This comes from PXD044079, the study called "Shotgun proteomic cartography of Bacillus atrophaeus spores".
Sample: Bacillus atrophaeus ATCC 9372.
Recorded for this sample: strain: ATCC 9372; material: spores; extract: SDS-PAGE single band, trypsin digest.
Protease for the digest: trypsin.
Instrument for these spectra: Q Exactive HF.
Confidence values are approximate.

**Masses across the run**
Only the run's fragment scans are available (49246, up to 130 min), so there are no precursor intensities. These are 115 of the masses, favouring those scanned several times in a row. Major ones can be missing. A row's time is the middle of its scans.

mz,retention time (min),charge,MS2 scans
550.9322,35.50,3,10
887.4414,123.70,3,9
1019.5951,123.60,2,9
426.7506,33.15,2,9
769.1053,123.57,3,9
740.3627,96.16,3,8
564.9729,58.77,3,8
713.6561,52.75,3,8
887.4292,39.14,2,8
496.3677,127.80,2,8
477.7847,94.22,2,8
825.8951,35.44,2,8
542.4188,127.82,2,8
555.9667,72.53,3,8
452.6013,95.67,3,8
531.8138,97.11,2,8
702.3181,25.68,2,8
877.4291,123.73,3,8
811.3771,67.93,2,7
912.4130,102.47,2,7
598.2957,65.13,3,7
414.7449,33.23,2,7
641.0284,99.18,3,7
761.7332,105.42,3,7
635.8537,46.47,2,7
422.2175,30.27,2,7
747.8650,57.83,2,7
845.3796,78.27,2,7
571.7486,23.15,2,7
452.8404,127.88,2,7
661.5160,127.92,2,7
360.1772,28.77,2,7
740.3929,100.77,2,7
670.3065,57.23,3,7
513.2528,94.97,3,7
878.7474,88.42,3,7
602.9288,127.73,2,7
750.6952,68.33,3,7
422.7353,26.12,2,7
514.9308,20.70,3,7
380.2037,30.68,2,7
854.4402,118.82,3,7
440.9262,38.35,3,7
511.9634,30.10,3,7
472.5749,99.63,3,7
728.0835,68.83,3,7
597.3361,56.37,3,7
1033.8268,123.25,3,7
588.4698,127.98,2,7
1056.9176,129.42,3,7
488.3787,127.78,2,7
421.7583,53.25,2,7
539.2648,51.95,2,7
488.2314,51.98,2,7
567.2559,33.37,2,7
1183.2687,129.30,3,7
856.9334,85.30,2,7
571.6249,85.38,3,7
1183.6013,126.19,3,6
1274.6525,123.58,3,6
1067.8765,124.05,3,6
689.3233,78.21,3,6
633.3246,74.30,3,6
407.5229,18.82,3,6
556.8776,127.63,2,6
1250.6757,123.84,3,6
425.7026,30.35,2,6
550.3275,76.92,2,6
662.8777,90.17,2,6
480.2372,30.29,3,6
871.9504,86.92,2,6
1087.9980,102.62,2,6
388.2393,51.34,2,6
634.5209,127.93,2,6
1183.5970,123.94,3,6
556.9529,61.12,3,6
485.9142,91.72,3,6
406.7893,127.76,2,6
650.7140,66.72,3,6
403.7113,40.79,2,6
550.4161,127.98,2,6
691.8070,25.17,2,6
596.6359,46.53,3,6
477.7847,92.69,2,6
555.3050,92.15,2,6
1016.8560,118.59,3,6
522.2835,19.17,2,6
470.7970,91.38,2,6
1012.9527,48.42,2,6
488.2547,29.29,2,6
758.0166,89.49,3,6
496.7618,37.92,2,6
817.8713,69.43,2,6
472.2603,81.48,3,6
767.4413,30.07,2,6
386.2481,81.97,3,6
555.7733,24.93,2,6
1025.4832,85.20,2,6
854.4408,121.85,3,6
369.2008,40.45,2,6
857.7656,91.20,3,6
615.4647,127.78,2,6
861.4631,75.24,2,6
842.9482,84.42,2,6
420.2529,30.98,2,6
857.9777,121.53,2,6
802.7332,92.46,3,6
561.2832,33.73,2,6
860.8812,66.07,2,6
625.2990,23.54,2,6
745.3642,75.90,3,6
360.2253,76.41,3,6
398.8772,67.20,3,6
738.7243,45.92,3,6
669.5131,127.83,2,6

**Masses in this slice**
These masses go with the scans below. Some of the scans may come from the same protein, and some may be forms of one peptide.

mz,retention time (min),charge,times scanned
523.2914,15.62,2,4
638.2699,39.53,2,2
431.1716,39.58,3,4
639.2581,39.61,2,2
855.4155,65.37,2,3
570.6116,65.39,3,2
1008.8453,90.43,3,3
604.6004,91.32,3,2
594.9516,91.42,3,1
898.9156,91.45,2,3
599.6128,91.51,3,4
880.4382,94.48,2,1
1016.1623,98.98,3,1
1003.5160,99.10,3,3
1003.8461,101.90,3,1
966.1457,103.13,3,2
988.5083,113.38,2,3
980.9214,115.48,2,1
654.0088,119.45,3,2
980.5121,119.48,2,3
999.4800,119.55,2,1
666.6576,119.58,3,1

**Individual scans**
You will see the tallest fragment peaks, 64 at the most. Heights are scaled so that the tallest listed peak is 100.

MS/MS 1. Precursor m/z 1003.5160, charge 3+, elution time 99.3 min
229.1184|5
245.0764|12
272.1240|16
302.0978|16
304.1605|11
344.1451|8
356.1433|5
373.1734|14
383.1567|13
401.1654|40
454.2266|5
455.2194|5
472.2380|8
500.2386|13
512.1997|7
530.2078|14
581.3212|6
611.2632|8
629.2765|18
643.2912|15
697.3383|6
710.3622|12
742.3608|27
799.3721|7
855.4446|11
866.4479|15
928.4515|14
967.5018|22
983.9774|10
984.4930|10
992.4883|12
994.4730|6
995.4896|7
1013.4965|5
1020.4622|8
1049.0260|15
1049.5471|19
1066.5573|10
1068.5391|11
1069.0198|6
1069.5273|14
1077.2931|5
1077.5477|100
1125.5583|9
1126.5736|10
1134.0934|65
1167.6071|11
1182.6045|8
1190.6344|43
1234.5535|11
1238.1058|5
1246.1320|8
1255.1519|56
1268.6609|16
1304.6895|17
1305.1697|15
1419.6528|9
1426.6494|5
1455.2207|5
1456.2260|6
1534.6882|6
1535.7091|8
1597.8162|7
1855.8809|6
Assignment: VGDEVEIIGLQEENSKTTVTGVEMFRK
Confidence: 99%
Peaks accounted for:
581.3212	y4
710.3622	y5
866.4479	y7
967.5018	y8
1066.5573	y9
1167.6071	y10
1268.6609	y11
1597.8162	y14
928.4515	y16²⁺
992.4883	y17²⁺
1049.0260	y18²⁺
1077.5477	y19²⁺
1134.0934	y20²⁺
1190.6344	y21²⁺
1255.1519	y22²⁺
1304.6895	y23²⁺
1455.2207	y26²⁺
272.1240	b3
401.1654	b4
500.2386	b5
629.2765	b6
742.3608	b7
855.4446	b8
1049.5471	y9-NH3
983.9774	y17-NH3²⁺
1068.5391	y19-H2O²⁺
1069.0198	y19-NH3²⁺
1125.5583	y20-NH3²⁺
1246.1320	y22-H2O²⁺
383.1567	b4-H2O
611.2632	b6-H2O
373.1734	a4
472.2380	a5
229.1184	EV internal
245.0764	DE internal
302.0978	GDE internal
344.1451	DEV internal
1069.5273	y19-NH3²⁺ 13C

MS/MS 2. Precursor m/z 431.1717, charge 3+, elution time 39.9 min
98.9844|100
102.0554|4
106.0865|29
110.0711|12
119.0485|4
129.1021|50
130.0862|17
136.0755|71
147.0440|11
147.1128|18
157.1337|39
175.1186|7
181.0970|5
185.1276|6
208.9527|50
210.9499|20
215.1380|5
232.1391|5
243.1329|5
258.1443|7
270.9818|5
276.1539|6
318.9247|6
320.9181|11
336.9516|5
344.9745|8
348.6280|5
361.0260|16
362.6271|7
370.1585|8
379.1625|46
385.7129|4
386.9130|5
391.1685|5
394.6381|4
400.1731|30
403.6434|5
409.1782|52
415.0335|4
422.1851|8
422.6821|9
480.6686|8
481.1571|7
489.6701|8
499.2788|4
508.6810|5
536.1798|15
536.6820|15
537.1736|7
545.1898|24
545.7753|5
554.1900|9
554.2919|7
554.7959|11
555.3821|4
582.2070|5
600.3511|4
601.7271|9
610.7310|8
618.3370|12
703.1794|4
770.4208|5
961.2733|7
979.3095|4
Assignment: ALEGDAEYEEK, carrying a calcium ion in place of two protons (+37.947 Da) at an undetermined site
Confidence: 90%
Peaks accounted for:
147.1128	y1
276.1539	y2
403.6434	y6²⁺
489.6701	y8²⁺
554.1900	y9²⁺
610.7310	y10²⁺
185.1276	b2
129.1021	y1-H2O
130.0862	y1-NH3
258.1443	y2-H2O
394.6381	y6-H2O²⁺
480.6686	y8-H2O²⁺
481.1571	y8-NH3²⁺
545.1898	y9-H2O²⁺
601.7271	y10-H2O²⁺
157.1337	a2
102.0554	Imm-E
136.0755	Imm-Y

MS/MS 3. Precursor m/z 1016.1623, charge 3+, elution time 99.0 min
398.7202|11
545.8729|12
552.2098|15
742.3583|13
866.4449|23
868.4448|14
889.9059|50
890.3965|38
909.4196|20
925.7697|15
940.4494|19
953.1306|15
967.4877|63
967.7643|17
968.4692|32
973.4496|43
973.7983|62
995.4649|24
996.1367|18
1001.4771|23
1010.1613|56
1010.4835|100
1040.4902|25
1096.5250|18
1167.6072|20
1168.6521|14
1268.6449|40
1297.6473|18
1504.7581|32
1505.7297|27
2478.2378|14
Assignment: VGDEVEIIGLQEENSKTTVTGVEMFRK with a calcium ion in place of two protons (+37.947 Da); the site is not settled
Confidence: 40%
Peaks accounted for:
866.4449	y7
967.4877	y8
1167.6072	y10
1268.6449	y11
1096.5250	y19²⁺
742.3583	b7
889.9059	b16²⁺
940.4494	b17²⁺
1040.4902	b19²⁺
1010.1613	p-H2O³⁺
1010.4835	p-NH3³⁺

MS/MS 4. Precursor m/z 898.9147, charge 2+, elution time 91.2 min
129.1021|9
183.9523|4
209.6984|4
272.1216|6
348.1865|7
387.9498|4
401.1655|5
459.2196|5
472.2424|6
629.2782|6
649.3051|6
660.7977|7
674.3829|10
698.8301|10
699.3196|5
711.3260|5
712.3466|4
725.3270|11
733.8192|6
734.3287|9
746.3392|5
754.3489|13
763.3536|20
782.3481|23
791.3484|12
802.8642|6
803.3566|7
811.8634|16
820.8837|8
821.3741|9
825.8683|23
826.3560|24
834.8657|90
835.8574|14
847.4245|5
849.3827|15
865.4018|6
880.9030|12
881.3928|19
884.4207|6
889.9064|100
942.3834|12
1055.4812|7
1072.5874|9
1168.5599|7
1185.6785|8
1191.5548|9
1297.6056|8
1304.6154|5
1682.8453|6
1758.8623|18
Assignment: none found

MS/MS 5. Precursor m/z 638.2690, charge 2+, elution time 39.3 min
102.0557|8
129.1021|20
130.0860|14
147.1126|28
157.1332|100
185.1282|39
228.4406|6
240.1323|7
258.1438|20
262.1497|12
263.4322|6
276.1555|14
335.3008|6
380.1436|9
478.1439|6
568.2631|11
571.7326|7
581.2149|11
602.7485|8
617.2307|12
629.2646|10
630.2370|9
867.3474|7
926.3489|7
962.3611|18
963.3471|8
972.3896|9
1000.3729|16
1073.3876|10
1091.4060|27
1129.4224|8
Relative to scan 2, this peptide measures about 15.97 Da lighter. The peaks in common include that scan's b2, y1 and y2. Shifted by that mass, divided by the ion's charge: that scan's y10²⁺ to 602.7485.
Assignment: ALEGDAEYEEK + a sodium ion in place of a proton (+21.982 Da) (site open)
Confidence: 90%
Peaks accounted for:
147.1126	y1
276.1555	y2
568.2631	y4
962.3611	y8
1091.4060	y9
602.7485	y10²⁺
185.1282	b2
1000.3729	b9
1129.4224	b10
129.1021	y1-H2O
130.0860	y1-NH3
258.1438	y2-H2O
1073.3876	y9-H2O
157.1332	a2
972.3896	a9
629.2646	p-H2O²⁺
102.0557	Imm-E

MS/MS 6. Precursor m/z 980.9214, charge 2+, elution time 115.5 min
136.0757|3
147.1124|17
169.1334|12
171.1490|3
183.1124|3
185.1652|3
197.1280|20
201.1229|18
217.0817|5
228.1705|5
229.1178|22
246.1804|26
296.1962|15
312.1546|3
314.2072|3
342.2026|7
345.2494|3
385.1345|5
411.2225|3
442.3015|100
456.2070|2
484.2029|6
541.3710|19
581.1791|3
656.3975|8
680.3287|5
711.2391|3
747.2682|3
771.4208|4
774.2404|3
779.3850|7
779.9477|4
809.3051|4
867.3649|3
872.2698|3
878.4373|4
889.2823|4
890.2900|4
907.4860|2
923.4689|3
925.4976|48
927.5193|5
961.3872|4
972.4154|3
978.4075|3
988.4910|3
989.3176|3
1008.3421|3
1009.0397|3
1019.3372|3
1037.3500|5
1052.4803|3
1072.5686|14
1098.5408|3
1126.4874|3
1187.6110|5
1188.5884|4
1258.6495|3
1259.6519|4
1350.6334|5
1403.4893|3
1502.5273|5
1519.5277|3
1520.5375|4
Assignment: DLLSEYDFPGDDVPVVK + an iron(III) ion in place of three protons (+52.911 Da) (site open)
Confidence: 90%
Peaks accounted for:
147.1124	y1
246.1804	y2
345.2494	y3
442.3015	y4
541.3710	y5
656.3975	y6
771.4208	y7
925.4976	y9
1072.5686	y10
229.1178	b2
342.2026	b3
774.2404	b6
889.2823	b7
1519.5277	b13
228.1705	y2-H2O
907.4860	y9-H2O
411.2225	b4-H2O
201.1229	a2
314.2072	a3
972.4154	p-NH3²⁺
169.1334	VP-CO internal
197.1280	VP internal
296.1962	VPV internal
312.1546	DVP internal
385.1345	PGDD internal
484.2029	PGDDV internal
136.0757	Imm-Y
890.2900	b7 13C
1520.5375	b13 13C

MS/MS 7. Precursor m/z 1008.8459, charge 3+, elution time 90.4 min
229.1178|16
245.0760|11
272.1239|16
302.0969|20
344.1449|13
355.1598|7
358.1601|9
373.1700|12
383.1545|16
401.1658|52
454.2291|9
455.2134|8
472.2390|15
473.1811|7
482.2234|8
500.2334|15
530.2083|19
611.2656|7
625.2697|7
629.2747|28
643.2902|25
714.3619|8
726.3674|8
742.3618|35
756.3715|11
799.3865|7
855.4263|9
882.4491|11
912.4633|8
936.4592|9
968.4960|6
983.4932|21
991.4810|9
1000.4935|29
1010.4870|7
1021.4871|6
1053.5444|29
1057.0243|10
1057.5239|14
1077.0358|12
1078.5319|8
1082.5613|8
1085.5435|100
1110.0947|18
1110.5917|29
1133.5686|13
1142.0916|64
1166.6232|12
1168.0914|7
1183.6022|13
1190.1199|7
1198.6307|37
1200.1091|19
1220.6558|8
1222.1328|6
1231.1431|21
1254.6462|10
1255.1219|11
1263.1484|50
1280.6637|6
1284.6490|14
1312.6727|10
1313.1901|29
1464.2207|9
Relative to scan 1, this peptide measures about 15.99 Da heavier. Shared peaks include that scan's b3, b4, b5, b6 and b7. Shifted by that mass: that scan's y5 to 726.3674, y7 to 882.4491, y8 to 983.4932, y9 to 1082.5613, y10 to 1183.6022.
Assignment: VGDEVEIIGLQEENSKTTVTGVEM[Oxidation]FRK
Confidence: 99%
Peaks accounted for:
726.3674	y5
882.4491	y7
983.4932	y8
1082.5613	y9
1183.6022	y10
1284.6490	y11
936.4592	y16²⁺
1000.4935	y17²⁺
1057.0243	y18²⁺
1085.5435	y19²⁺
1142.0916	y20²⁺
1198.6307	y21²⁺
1263.1484	y22²⁺
1312.6727	y23²⁺
272.1239	b3
401.1658	b4
500.2334	b5
629.2747	b6
742.3618	b7
912.4633	b9
1220.6558	y11-CH4SO
968.4960	y17-CH4SO²⁺
991.4810	y17-H2O²⁺
1053.5444	y19-CH4SO²⁺
1077.0358	y19-NH3²⁺
1133.5686	y20-NH3²⁺
1166.6232	y21-CH4SO²⁺
1190.1199	y21-NH3²⁺
1231.1431	y22-CH4SO²⁺
1254.6462	y22-NH3²⁺
383.1545	b4-H2O
482.2234	b5-H2O
611.2656	b6-H2O
373.1700	a4
472.2390	a5
714.3619	a7
229.1178	EV internal
245.0760	DE internal
302.0969	GDE internal
344.1449	DEV internal
358.1601	EVE internal
1057.5239	y18²⁺ 13C

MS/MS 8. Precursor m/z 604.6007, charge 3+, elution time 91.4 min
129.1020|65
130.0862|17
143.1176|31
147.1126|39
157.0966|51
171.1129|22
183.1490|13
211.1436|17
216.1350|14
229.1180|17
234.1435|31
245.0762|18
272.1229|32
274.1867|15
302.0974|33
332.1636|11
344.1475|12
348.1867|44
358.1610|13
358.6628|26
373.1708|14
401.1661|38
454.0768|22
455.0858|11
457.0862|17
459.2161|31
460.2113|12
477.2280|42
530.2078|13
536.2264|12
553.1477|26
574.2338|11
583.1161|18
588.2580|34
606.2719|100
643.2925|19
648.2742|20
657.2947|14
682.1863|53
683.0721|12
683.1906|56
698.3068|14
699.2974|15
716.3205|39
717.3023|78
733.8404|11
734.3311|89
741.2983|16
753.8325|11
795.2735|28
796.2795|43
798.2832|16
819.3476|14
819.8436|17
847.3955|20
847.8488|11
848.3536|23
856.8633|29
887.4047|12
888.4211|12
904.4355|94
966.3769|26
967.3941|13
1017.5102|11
Assignment: VGDEVEIIGLQEENSK with an iron(III) ion in place of three protons (+52.911 Da) (unlocalised)
Confidence: 90%
Peaks accounted for:
147.1126	y1
234.1435	y2
348.1867	y3
477.2280	y4
606.2719	y5
734.3311	y6
904.4355	y8
1017.5102	y9
856.8633	y15²⁺
157.0966	b2
272.1229	b3
454.0768	b4
553.1477	b5
682.1863	b6
795.2735	b7
130.0862	y1-NH3
216.1350	y2-H2O
459.2161	y4-H2O
588.2580	y5-H2O
716.3205	y6-H2O
717.3023	y6-NH3
358.6628	y6-H2O²⁺
887.4047	y8-NH3
819.3476	y14-H2O²⁺
819.8436	y14-NH3²⁺
847.8488	y15-H2O²⁺
848.3536	y15-NH3²⁺
129.1020	a2
143.1176	IG-CO internal
171.1129	IG internal
229.1180	VE internal

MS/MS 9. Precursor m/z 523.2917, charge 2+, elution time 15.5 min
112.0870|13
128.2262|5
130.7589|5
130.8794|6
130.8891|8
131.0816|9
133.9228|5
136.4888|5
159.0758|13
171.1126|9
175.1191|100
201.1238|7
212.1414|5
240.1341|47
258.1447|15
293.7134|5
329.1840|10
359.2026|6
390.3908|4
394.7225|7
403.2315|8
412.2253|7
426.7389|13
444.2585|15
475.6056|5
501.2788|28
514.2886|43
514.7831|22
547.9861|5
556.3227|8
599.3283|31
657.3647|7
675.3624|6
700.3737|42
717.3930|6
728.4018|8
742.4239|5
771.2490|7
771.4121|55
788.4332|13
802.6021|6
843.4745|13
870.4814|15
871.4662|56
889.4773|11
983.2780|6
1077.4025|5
Assignment: GTVATGRVER
Confidence: 99%
Peaks accounted for:
175.1191	y1
403.2315	y3
717.3930	y6
359.2026	y6²⁺
788.4332	y7
394.7225	y7²⁺
444.2585	y8²⁺
159.0758	b2
258.1447	b3
329.1840	b4
742.4239	b8
871.4662	b9
599.3283	y5-NH3
700.3737	y6-NH3
771.4121	y7-NH3
870.4814	y8-NH3
240.1341	b3-H2O
412.2253	b5-H2O
131.0816	a2
843.4745	a9
514.2886	p-H2O²⁺
514.7831	p-NH3²⁺
171.1126	VA internal
201.1238	TV internal
112.0870	Imm-R-NH3

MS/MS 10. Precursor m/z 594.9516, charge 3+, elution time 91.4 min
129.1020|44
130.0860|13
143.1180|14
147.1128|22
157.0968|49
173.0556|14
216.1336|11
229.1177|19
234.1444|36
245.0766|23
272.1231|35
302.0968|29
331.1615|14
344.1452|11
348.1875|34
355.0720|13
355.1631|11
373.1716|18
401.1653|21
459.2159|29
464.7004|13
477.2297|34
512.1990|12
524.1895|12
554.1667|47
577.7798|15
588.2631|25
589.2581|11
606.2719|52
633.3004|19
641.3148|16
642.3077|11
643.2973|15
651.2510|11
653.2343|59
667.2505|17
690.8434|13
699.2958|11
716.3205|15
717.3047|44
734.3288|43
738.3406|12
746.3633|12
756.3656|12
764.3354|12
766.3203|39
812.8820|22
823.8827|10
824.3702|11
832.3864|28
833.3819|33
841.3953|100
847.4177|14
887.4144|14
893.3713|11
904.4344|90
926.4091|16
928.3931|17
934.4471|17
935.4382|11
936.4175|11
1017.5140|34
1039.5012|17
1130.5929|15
Compared with scan 8, the neutral mass is about 28.95 Da lighter. The peaks in common include scan 8's y1, y2, y3, y4, y5, y6, y8 and y9. Shifted by that mass: scan 8's b6 to 653.2343, b7 to 766.3203.
Assignment: VGDEVEIIGLQEENSK plus an aluminium ion in place of three protons (+23.958 Da), site not determined
Confidence: 90%
Peaks accounted for:
147.1128	y1
234.1444	y2
348.1875	y3
477.2297	y4
606.2719	y5
734.3288	y6
847.4177	y7
904.4344	y8
1017.5140	y9
1130.5929	y10
642.3077	y11²⁺
756.3656	y13²⁺
157.0968	b2
272.1231	b3
401.1653	b4
653.2343	b6
766.3203	b7
936.4175	b9
130.0860	y1-NH3
216.1336	y2-H2O
331.1615	y3-NH3
459.2159	y4-H2O
588.2631	y5-H2O
716.3205	y6-H2O
717.3047	y6-NH3
887.4144	y8-NH3
633.3004	y11-H2O²⁺
833.3819	y15-H2O²⁺
129.1020	a2
373.1716	a4
173.0556	GD internal
229.1177	EV internal
245.0766	DE internal
302.0968	GDE internal
344.1452	DEV internal

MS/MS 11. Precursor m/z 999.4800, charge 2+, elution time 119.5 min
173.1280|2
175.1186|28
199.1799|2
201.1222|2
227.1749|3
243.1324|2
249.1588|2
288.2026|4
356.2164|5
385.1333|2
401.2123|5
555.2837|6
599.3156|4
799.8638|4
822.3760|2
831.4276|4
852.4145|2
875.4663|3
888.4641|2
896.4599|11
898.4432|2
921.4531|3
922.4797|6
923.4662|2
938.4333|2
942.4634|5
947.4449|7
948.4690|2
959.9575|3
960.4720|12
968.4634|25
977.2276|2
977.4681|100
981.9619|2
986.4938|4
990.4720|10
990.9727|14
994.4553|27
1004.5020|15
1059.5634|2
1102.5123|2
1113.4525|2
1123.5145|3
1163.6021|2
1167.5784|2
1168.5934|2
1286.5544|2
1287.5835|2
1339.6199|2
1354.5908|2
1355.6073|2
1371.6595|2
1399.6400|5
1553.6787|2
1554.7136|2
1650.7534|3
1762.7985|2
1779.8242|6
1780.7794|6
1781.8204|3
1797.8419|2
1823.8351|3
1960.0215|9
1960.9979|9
Assignment: ILELMAAVDEYIPTPER plus a calcium ion in place of two protons (+37.947 Da), site not determined
Confidence: 90%
Peaks accounted for:
175.1186	y1
401.2123	y3
599.3156	y5
875.4663	y7
1004.5020	y8
227.1749	b2
356.2164	b3
994.4553	b9
1286.5544	b11
1399.6400	b12
1823.8351	b16
986.4938	y8-H2O
199.1799	a2
990.4720	p-H2O²⁺
990.9727	p-NH3²⁺

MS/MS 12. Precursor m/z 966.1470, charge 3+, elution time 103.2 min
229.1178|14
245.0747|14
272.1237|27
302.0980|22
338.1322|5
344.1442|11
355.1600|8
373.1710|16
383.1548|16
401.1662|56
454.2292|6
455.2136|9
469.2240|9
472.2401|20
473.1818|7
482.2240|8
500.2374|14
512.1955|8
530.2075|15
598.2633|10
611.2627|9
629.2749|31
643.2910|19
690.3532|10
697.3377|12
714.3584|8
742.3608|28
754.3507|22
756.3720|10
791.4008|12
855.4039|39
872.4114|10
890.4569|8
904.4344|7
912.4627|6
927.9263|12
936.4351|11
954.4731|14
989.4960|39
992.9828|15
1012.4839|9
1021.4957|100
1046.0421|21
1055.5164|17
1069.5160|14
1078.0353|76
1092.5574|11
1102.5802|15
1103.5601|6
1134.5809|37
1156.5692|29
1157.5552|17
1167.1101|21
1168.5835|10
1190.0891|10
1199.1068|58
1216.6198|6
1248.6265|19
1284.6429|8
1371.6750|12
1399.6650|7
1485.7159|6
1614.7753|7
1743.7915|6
Compared with scan 7, the neutral mass is about 128.10 Da lighter. The peaks in common include scan 7's b3, b4, b5, b6, b7 and b9. Moved by the same mass: scan 7's y5 to 598.2633 (y4 here), y7 to 754.3507 (y6 here), y8 to 855.4039 (y7 here), y9 to 954.4731 (y8 here), y10 to 1055.5164 (y9 here).
Assignment: VGDEVEIIGLQEENSKTTVTGVEM[Oxidation]FR
Confidence: 99%
Peaks accounted for:
469.2240	y3
598.2633	y4
697.3377	y5
754.3507	y6
855.4039	y7
954.4731	y8
1055.5164	y9
1156.5692	y10
1284.6429	y11
1371.6750	y12
1485.7159	y13
1614.7753	y14
1743.7915	y15
872.4114	y15²⁺
936.4351	y16²⁺
992.9828	y17²⁺
1021.4957	y18²⁺
1078.0353	y19²⁺
1134.5809	y20²⁺
1199.1068	y21²⁺
1248.6265	y22²⁺
272.1237	b3
401.1662	b4
500.2374	b5
629.2749	b6
742.3608	b7
912.4627	b9
690.3532	y6-CH4SO
791.4008	y7-CH4SO
927.9263	y16-NH3²⁺
989.4960	y18-CH4SO²⁺
1012.4839	y18-H2O²⁺
1046.0421	y19-CH4SO²⁺
1069.5160	y19-NH3²⁺
1102.5802	y20-CH4SO²⁺
1190.0891	y21-H2O²⁺
383.1548	b4-H2O
482.2240	b5-H2O
611.2627	b6-H2O
373.1710	a4
472.2401	a5
229.1178	EV internal
245.0747	DE internal
302.0980	GDE internal
344.1442	DEV internal

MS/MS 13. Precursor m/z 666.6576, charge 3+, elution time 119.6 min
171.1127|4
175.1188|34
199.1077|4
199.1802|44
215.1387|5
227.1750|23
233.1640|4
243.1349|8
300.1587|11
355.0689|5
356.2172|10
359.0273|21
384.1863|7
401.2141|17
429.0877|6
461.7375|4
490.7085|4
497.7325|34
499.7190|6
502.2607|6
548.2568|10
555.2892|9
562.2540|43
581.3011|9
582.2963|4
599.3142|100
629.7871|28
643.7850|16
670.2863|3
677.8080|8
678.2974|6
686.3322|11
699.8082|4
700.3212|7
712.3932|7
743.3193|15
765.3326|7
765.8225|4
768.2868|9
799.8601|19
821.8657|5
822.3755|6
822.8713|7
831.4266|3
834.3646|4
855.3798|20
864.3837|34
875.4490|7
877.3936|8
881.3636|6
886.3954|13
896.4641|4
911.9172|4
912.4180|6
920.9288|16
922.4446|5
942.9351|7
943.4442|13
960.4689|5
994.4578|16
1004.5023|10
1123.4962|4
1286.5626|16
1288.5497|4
The same neutral mass as scan 11, at another charge and at about the same time. The peaks in common include that scan's b2, b3, b9, b11, y1, y3, y5 and y8.
Assignment: ILELMAAVDEYIPTPER plus a calcium ion in place of two protons (+37.947 Da), site not determined
Confidence: 90%
Peaks accounted for:
175.1188	y1
401.2141	y3
502.2607	y4
599.3142	y5
300.1587	y5²⁺
712.3932	y6
1004.5023	y8
699.8082	y12²⁺
765.3326	y13²⁺
821.8657	y14²⁺
886.3954	y15²⁺
942.9351	y16²⁺
227.1750	b2
356.2172	b3
994.4578	b9
1123.4962	b10
1286.5626	b11
384.1863	y3-NH3
581.3011	y5-H2O
877.3936	y15-H2O²⁺
199.1802	a2
171.1127	AV internal
199.1077	PT internal
215.1387	LE-CO internal
243.1349	LE internal
943.4442	y16²⁺ 13C

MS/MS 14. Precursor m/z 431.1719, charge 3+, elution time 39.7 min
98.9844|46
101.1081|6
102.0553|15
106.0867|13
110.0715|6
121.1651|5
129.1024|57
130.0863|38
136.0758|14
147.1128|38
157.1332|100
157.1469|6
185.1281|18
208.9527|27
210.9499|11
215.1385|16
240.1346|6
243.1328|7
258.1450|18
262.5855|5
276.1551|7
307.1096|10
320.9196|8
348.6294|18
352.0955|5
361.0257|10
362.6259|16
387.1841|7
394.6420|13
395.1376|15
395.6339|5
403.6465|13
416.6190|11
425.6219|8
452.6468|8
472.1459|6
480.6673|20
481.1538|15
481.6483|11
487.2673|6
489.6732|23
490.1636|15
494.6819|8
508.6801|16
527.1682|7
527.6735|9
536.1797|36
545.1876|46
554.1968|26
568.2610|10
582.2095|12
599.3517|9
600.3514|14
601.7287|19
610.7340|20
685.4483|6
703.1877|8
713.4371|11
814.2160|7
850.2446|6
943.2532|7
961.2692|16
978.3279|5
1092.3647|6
The same precursor as scan 2 and at about the same time. The peaks in common include that scan's b2, y1, y2, y6²⁺, y8²⁺, y9²⁺ and y10²⁺.
Assignment: ALEGDAEYEEK plus a calcium ion in place of two protons (+37.947 Da), site not determined
Confidence: 90%
Peaks accounted for:
147.1128	y1
276.1551	y2
568.2610	y4
403.6465	y6²⁺
978.3279	y8
489.6732	y8²⁺
554.1968	y9²⁺
610.7340	y10²⁺
185.1281	b2
129.1024	y1-H2O
130.0863	y1-NH3
258.1450	y2-H2O
387.1841	y3-H2O
394.6420	y6-H2O²⁺
395.1376	y6-NH3²⁺
452.6468	y7-NH3²⁺
480.6673	y8-H2O²⁺
481.1538	y8-NH3²⁺
545.1876	y9-H2O²⁺
601.7287	y10-H2O²⁺
157.1332	a2
215.1385	LE-CO internal
243.1328	LE internal
101.1081	Imm-K
102.0553	Imm-E
136.0758	Imm-Y

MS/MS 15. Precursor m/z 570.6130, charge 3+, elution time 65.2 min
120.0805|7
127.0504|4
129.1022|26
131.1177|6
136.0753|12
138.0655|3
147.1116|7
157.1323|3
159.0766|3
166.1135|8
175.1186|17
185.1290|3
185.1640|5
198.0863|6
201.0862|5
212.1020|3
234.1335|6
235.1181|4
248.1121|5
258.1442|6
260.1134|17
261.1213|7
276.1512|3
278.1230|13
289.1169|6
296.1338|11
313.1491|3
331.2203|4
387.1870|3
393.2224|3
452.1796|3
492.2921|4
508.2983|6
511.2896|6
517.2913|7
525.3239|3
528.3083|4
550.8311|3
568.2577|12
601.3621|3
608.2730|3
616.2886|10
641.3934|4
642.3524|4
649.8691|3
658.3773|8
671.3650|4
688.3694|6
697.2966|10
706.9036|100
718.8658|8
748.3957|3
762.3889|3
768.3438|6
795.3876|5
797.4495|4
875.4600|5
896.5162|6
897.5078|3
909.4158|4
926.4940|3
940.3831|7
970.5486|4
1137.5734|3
Relative to scan 14, this peptide measures about 418.32 Da heavier. Shared peaks include that scan's y1, y2 and y4.
Assignment: GSALKALEGDAEYEEK
Confidence: 99%
Peaks accounted for:
147.1116	y1
276.1512	y2
568.2577	y4
697.2966	y5
768.3438	y6
940.3831	y8
528.3083	b6
641.3934	b7
129.1022	y1-H2O
258.1442	y2-H2O
387.1870	y3-H2O
127.0504	b2-H2O
198.0863	b3-H2O
511.2896	b6-NH3
136.0753	Imm-Y

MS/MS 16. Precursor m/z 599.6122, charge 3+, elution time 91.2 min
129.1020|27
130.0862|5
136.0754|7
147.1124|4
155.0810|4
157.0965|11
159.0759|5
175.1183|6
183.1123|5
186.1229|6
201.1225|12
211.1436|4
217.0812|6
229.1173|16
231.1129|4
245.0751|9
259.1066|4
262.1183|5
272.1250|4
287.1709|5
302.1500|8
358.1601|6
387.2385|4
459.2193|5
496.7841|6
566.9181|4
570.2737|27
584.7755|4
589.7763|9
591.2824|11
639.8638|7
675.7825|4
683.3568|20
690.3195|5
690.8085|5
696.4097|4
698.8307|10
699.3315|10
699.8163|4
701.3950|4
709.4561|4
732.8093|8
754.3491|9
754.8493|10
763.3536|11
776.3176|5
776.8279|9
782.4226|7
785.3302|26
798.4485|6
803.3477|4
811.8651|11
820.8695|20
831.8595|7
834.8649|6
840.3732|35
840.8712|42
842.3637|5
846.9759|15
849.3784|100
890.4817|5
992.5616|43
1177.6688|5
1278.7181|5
Assignment: VGDEVEIIGLQEENSK plus a calcium ion in place of two protons (+37.947 Da), site not determined
Confidence: 35%
Peaks accounted for:
147.1124	y1
584.7755	y10²⁺
698.8307	y12²⁺
763.3536	y13²⁺
820.8695	y14²⁺
849.3784	y15²⁺
157.0965	b2
272.1250	b3
130.0862	y1-NH3
459.2193	y4-H2O
690.3195	y12-NH3²⁺
754.3491	y13-H2O²⁺
754.8493	y13-NH3²⁺
811.8651	y14-H2O²⁺
840.3732	y15-H2O²⁺
840.8712	y15-NH3²⁺
129.1020	a2
201.1225	EV-CO internal
217.0812	DE-CO internal
229.1173	EV internal
245.0751	DE internal
358.1601	EVE internal
699.3315	y12²⁺ 13C

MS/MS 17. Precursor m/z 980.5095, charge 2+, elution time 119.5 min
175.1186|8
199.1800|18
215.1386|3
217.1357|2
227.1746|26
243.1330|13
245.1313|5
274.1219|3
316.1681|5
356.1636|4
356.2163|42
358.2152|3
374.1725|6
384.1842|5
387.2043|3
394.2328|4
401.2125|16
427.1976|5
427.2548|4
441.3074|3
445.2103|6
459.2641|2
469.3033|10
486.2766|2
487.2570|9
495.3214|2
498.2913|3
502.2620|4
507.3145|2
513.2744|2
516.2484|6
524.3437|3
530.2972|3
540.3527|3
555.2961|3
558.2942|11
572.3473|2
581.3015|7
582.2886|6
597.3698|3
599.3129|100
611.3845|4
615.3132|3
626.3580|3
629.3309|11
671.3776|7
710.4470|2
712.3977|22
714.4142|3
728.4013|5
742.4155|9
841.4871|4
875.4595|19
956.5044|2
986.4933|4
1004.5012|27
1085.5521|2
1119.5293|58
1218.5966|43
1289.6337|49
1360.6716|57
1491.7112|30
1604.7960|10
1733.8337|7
Against scan 11, the neutral mass is about 37.94 Da lighter. Shared peaks include scan 11's b2, b3, y1, y3, y5, y7 and y8. Moved by the same mass: scan 11's b9 to 956.5044.
Assignment: ILELMAAVDEYIPTPER
Confidence: 99%
Peaks accounted for:
175.1186	y1
401.2125	y3
502.2620	y4
599.3129	y5
712.3977	y6
875.4595	y7
1004.5012	y8
1119.5293	y9
1218.5966	y10
1289.6337	y11
1360.6716	y12
1491.7112	y13
1604.7960	y14
1733.8337	y15
227.1746	b2
356.2163	b3
469.3033	b4
671.3776	b6
742.4155	b7
841.4871	b8
956.5044	b9
1085.5521	b10
384.1842	y3-NH3
581.3015	y5-H2O
582.2886	y5-NH3
986.4933	y8-H2O
199.1800	a2
441.3074	a4
215.1386	LE-CO internal
217.1357	LM-CO internal
243.1330	LE internal
245.1313	LM internal
274.1219	MAA internal
316.1681	LMA internal
356.1636	ELM-H2O internal
374.1725	ELM internal
387.2043	LMAA internal
445.2103	ELMA internal
487.2570	LELM internal

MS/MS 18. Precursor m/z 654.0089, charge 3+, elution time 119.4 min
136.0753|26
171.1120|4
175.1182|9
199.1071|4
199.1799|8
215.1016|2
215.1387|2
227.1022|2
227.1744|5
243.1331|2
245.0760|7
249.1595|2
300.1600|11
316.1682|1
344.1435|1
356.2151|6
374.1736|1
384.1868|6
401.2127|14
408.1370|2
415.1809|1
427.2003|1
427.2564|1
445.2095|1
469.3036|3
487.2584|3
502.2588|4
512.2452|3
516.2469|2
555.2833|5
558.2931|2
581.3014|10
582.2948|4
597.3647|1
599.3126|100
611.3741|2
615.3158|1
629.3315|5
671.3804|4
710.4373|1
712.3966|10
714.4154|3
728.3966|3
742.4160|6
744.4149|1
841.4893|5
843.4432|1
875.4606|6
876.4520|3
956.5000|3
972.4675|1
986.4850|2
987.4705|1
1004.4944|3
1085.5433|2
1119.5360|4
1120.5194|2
The same neutral mass as scan 17, in a different charge state and at about the same time. The peaks in common include scan 17's y1, y3, y4, y5, y6, y7, y8 and y9.
Assignment: ILELMAAVDEYIPTPER
Confidence: 99%
Peaks accounted for:
175.1182	y1
401.2127	y3
502.2588	y4
599.3126	y5
300.1600	y5²⁺
712.3966	y6
875.4606	y7
1004.4944	y8
1119.5360	y9
227.1744	b2
356.2151	b3
469.3036	b4
671.3804	b6
742.4160	b7
841.4893	b8
956.5000	b9
1085.5433	b10
384.1868	y3-NH3
581.3014	y5-H2O
582.2948	y5-NH3
986.4850	y8-H2O
987.4705	y8-NH3
199.1799	a2
714.4154	a7
171.1120	AV internal
199.1071	PT internal
215.1016	VD internal
215.1387	LE-CO internal
227.1022	PE internal
243.1331	LE internal
245.0760	DE internal
316.1682	LMA internal
344.1435	VDE internal
374.1736	ELM internal
408.1370	DEY internal
415.1809	AVDE internal
445.2095	ELMA internal
487.2584	LELM internal
136.0753	Imm-Y

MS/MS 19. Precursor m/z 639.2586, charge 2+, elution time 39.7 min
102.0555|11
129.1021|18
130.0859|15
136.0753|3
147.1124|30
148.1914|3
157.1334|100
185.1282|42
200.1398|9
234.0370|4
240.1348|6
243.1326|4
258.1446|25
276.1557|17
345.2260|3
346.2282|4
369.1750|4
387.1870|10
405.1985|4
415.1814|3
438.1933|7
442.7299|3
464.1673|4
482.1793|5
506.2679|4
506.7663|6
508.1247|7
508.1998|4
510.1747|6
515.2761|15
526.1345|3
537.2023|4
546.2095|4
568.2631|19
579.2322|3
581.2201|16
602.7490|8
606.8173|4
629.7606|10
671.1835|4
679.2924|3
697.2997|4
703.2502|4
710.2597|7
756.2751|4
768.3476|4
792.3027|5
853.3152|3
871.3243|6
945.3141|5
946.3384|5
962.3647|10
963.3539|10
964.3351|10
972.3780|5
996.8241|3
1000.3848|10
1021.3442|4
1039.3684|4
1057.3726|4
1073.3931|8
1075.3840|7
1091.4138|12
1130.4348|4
Compared with scan 5, the neutral mass is about 1.98 Da heavier. The peaks in common include that scan's b2, y1, y2 and y4. Shifted by that mass: that scan's y8 to 964.3351.
Assignment: ALEGDAEYEEK plus an aluminium ion in place of three protons (+23.958 Da), site not determined
Confidence: 90%
Peaks accounted for:
147.1124	y1
276.1557	y2
405.1985	y3
568.2631	y4
697.2997	y5
768.3476	y6
964.3351	y8
185.1282	b2
510.1747	b5
581.2201	b6
710.2597	b7
129.1021	y1-H2O
130.0859	y1-NH3
258.1446	y2-H2O
387.1870	y3-H2O
679.2924	y5-H2O
946.3384	y8-H2O
1075.3840	y9-H2O
157.1334	a2
482.1793	a5
243.1326	LE internal
102.0555	Imm-E
136.0753	Imm-Y

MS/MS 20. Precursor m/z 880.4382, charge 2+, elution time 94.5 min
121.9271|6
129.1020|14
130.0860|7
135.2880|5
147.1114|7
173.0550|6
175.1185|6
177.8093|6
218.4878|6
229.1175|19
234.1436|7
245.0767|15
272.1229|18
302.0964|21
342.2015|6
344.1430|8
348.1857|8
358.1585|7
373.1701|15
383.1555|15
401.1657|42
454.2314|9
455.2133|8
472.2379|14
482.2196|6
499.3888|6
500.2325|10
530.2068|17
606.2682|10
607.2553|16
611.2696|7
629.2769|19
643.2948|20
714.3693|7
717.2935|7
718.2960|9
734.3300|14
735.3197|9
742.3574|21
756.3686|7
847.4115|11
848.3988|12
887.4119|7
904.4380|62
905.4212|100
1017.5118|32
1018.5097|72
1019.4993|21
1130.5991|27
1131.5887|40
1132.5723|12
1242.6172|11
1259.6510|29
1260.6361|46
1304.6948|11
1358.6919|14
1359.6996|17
Assignment: VGDEVEIIGLQ[Deamidated]EENSK
Confidence: 40%
Next best: VGDEVEIIGLQEEN[Deamidated]SK 35%; VGDEVEIIGLQEENSK selected as M+1 5%
Fragments explained for the first candidate:
147.1114	y1
234.1436	y2
348.1857	y3
606.2682	y5
735.3197	y6
848.3988	y7
905.4212	y8
1018.5097	y9
1131.5887	y10
1260.6361	y11
1359.6996	y12
272.1229	b3
401.1657	b4
500.2325	b5
629.2769	b6
742.3574	b7
130.0860	y1-NH3
717.2935	y6-H2O
718.2960	y6-NH3
887.4119	y8-H2O
1242.6172	y11-H2O
383.1555	b4-H2O
482.2196	b5-H2O
611.2696	b6-H2O
129.1020	a2
373.1701	a4
472.2379	a5
714.3693	a7
173.0550	GD internal
229.1175	EV internal
245.0767	DE internal
302.0964	GDE internal
342.2015	VEI internal
344.1430	DEV internal
358.1585	EVE internal

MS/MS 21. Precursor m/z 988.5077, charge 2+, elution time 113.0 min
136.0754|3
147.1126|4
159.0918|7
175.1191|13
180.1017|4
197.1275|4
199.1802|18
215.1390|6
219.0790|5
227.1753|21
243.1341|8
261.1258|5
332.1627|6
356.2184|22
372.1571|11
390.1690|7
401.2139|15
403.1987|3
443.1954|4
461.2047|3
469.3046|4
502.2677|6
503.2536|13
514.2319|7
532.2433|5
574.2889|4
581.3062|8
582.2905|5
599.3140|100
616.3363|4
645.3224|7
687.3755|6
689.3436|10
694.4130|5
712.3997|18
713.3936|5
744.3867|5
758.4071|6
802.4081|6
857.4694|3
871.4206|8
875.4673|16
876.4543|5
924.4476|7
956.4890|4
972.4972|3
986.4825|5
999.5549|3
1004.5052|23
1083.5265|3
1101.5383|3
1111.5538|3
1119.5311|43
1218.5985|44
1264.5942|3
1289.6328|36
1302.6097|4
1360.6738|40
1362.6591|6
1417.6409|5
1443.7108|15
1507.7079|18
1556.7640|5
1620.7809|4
Against scan 18, the neutral mass is about 16.00 Da heavier. Shared peaks include scan 18's y1, y3, y4, y5, y6, y7, y8 and y9. Moved by the same mass: that scan's b6 to 687.3755, b7 to 758.4071, b8 to 857.4694, b9 to 972.4972, b10 to 1101.5383.
Assignment: ILELM[Oxidation]AAVDEYIPTPER
Confidence: 99%
Peaks accounted for:
175.1191	y1
401.2139	y3
502.2677	y4
599.3140	y5
712.3997	y6
875.4673	y7
1004.5052	y8
1119.5311	y9
1218.5985	y10
1289.6328	y11
645.3224	y11²⁺
1360.6738	y12
1507.7079	y13
1620.7809	y14
227.1753	b2
356.2184	b3
469.3046	b4
616.3363	b5
687.3755	b6
758.4071	b7
857.4694	b8
972.4972	b9
1101.5383	b10
581.3062	y5-H2O
582.2905	y5-NH3
986.4825	y8-H2O
1443.7108	y13-CH4SO
694.4130	b7-CH4SO
1083.5265	b10-H2O
199.1802	a2
215.1390	LE-CO internal
219.0790	M[Oxidation]A internal
243.1341	LE internal
261.1258	LM[Oxidation] internal
332.1627	LM[Oxidation]A internal
372.1571	ELM[Oxidation]-H2O internal
390.1690	ELM[Oxidation] internal
403.1987	LM[Oxidation]AA internal
461.2047	ELM[Oxidation]A internal
503.2536	LELM[Oxidation] internal
136.0754	Imm-Y

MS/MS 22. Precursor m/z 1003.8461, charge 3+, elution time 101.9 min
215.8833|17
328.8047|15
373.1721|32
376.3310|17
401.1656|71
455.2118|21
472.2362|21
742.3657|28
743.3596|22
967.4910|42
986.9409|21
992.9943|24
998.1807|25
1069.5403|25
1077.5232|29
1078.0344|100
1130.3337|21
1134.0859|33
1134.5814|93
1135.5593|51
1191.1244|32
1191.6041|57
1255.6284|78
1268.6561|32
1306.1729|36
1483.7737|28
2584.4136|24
Relative to scan 1, this peptide measures about 0.99 Da heavier. The peaks in common include that scan's b4, b7, y8 and y11. Moved by the same mass, divided by the ion's charge: that scan's y17²⁺ to 992.9943, y19²⁺ to 1078.0344, y20²⁺ to 1134.5814, y21²⁺ to 1191.1244, y22²⁺ to 1255.6284.
Assignment: VGDEVEIIGLQEEN[Deamidated]SKTTVTGVEMFRK
Confidence: 75%
Next best: VGDEVEIIGLQ[Deamidated]EENSKTTVTGVEMFRK 15%
Fragments explained for the first candidate:
967.4910	y8
1268.6561	y11
1483.7737	y13
992.9943	y17²⁺
1078.0344	y19²⁺
1134.5814	y20²⁺
1191.1244	y21²⁺
1255.6284	y22²⁺
401.1656	b4
742.3657	b7
1069.5403	y19-NH3²⁺
373.1721	a4
998.1807	p-NH3³⁺

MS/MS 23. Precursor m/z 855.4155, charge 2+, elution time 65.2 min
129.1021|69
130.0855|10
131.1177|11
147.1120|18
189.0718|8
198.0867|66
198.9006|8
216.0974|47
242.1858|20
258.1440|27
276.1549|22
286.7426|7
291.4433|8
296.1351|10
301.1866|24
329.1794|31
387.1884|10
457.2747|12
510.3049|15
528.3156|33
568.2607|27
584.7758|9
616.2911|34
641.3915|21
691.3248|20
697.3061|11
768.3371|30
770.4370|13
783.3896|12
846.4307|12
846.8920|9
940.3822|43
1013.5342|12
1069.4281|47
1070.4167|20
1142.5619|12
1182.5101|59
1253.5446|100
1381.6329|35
The same neutral mass as scan 15, at another charge and at about the same time. Shared peaks include scan 15's b6, b7, y1, y2, y4, y5, y6 and y8.
Assignment: GSALKALEGDAEYEEK
Confidence: 99%
Peaks accounted for:
147.1120	y1
276.1549	y2
568.2607	y4
697.3061	y5
768.3371	y6
940.3822	y8
1069.4281	y9
1182.5101	y10
1253.5446	y11
1381.6329	y12
691.3248	y12²⁺
783.3896	y14²⁺
216.0974	b3
329.1794	b4
457.2747	b5
528.3156	b6
641.3915	b7
770.4370	b8
1013.5342	b11
1142.5619	b12
129.1021	y1-H2O
130.0855	y1-NH3
258.1440	y2-H2O
387.1884	y3-H2O
198.0867	b3-H2O
510.3049	b6-H2O
301.1866	a4
846.8920	p-NH3²⁺
242.1858	LK internal

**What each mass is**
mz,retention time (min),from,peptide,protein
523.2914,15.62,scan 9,GTVATGRVER,tuf
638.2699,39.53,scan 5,"ALEGDAEYEEK and a sodium ion in place of a proton (+21.982 Da), position not fixed by the fragments",tuf
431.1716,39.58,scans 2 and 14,ALEGDAEYEEK with a calcium ion in place of two protons (+37.947 Da) (unlocalised),tuf
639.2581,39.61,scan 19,ALEGDAEYEEK with an aluminium ion in place of three protons (+23.958 Da) (unlocalised),tuf
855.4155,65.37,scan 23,GSALKALEGDAEYEEK,tuf
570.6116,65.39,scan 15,GSALKALEGDAEYEEK,tuf
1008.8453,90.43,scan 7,VGDEVEIIGLQEENSKTTVTGVEM[Oxidation]FRK,tuf
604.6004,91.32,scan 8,VGDEVEIIGLQEENSK with an iron(III) ion in place of three protons (+52.911 Da); the site is not settled,tuf
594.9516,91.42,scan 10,"VGDEVEIIGLQEENSK, carrying an aluminium ion in place of three protons (+23.958 Da) at an undetermined site",tuf
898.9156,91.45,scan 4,unknown,-
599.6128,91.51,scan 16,"VGDEVEIIGLQEENSK plus a calcium ion in place of two protons (+37.947 Da), site not determined (only a guess)","tuf, if the peptide is right"
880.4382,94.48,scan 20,VGDEVEIIGLQ[Deamidated]EENSK (only a guess),"tuf, if the peptide is right"
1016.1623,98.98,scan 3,"VGDEVEIIGLQEENSKTTVTGVEMFRK plus a calcium ion in place of two protons (+37.947 Da), site not determined (only a guess)","tuf, if the peptide is right"
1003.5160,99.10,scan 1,VGDEVEIIGLQEENSKTTVTGVEMFRK,tuf
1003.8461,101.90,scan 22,VGDEVEIIGLQEEN[Deamidated]SKTTVTGVEMFRK (site uncertain),tuf
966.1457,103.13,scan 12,VGDEVEIIGLQEENSKTTVTGVEM[Oxidation]FR,tuf
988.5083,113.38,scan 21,ILELM[Oxidation]AAVDEYIPTPER,tuf
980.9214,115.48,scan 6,"DLLSEYDFPGDDVPVVK, carrying an iron(III) ion in place of three protons (+52.911 Da) at an undetermined site",tuf
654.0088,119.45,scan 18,ILELMAAVDEYIPTPER,tuf
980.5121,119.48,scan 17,ILELMAAVDEYIPTPER,tuf
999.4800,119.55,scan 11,"ILELMAAVDEYIPTPER, carrying a calcium ion in place of two protons (+37.947 Da) at an undetermined site",tuf
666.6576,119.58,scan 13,"ILELMAAVDEYIPTPER plus a calcium ion in place of two protons (+37.947 Da), site not determined",tuf

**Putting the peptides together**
- Scans 1, 2, 5, 6, 7, 8, 9, 10, 11, 12, 13, 14, 15, 17, 18, 19, 21, 22 and 23: 8 peptides of Elongation factor Tu (tuf, A0ABN3ZL50). These scans cover residues 157-206, 226-235 and 240-266 of its 396 residues. Scans 3, 16 and 20 may belong here too.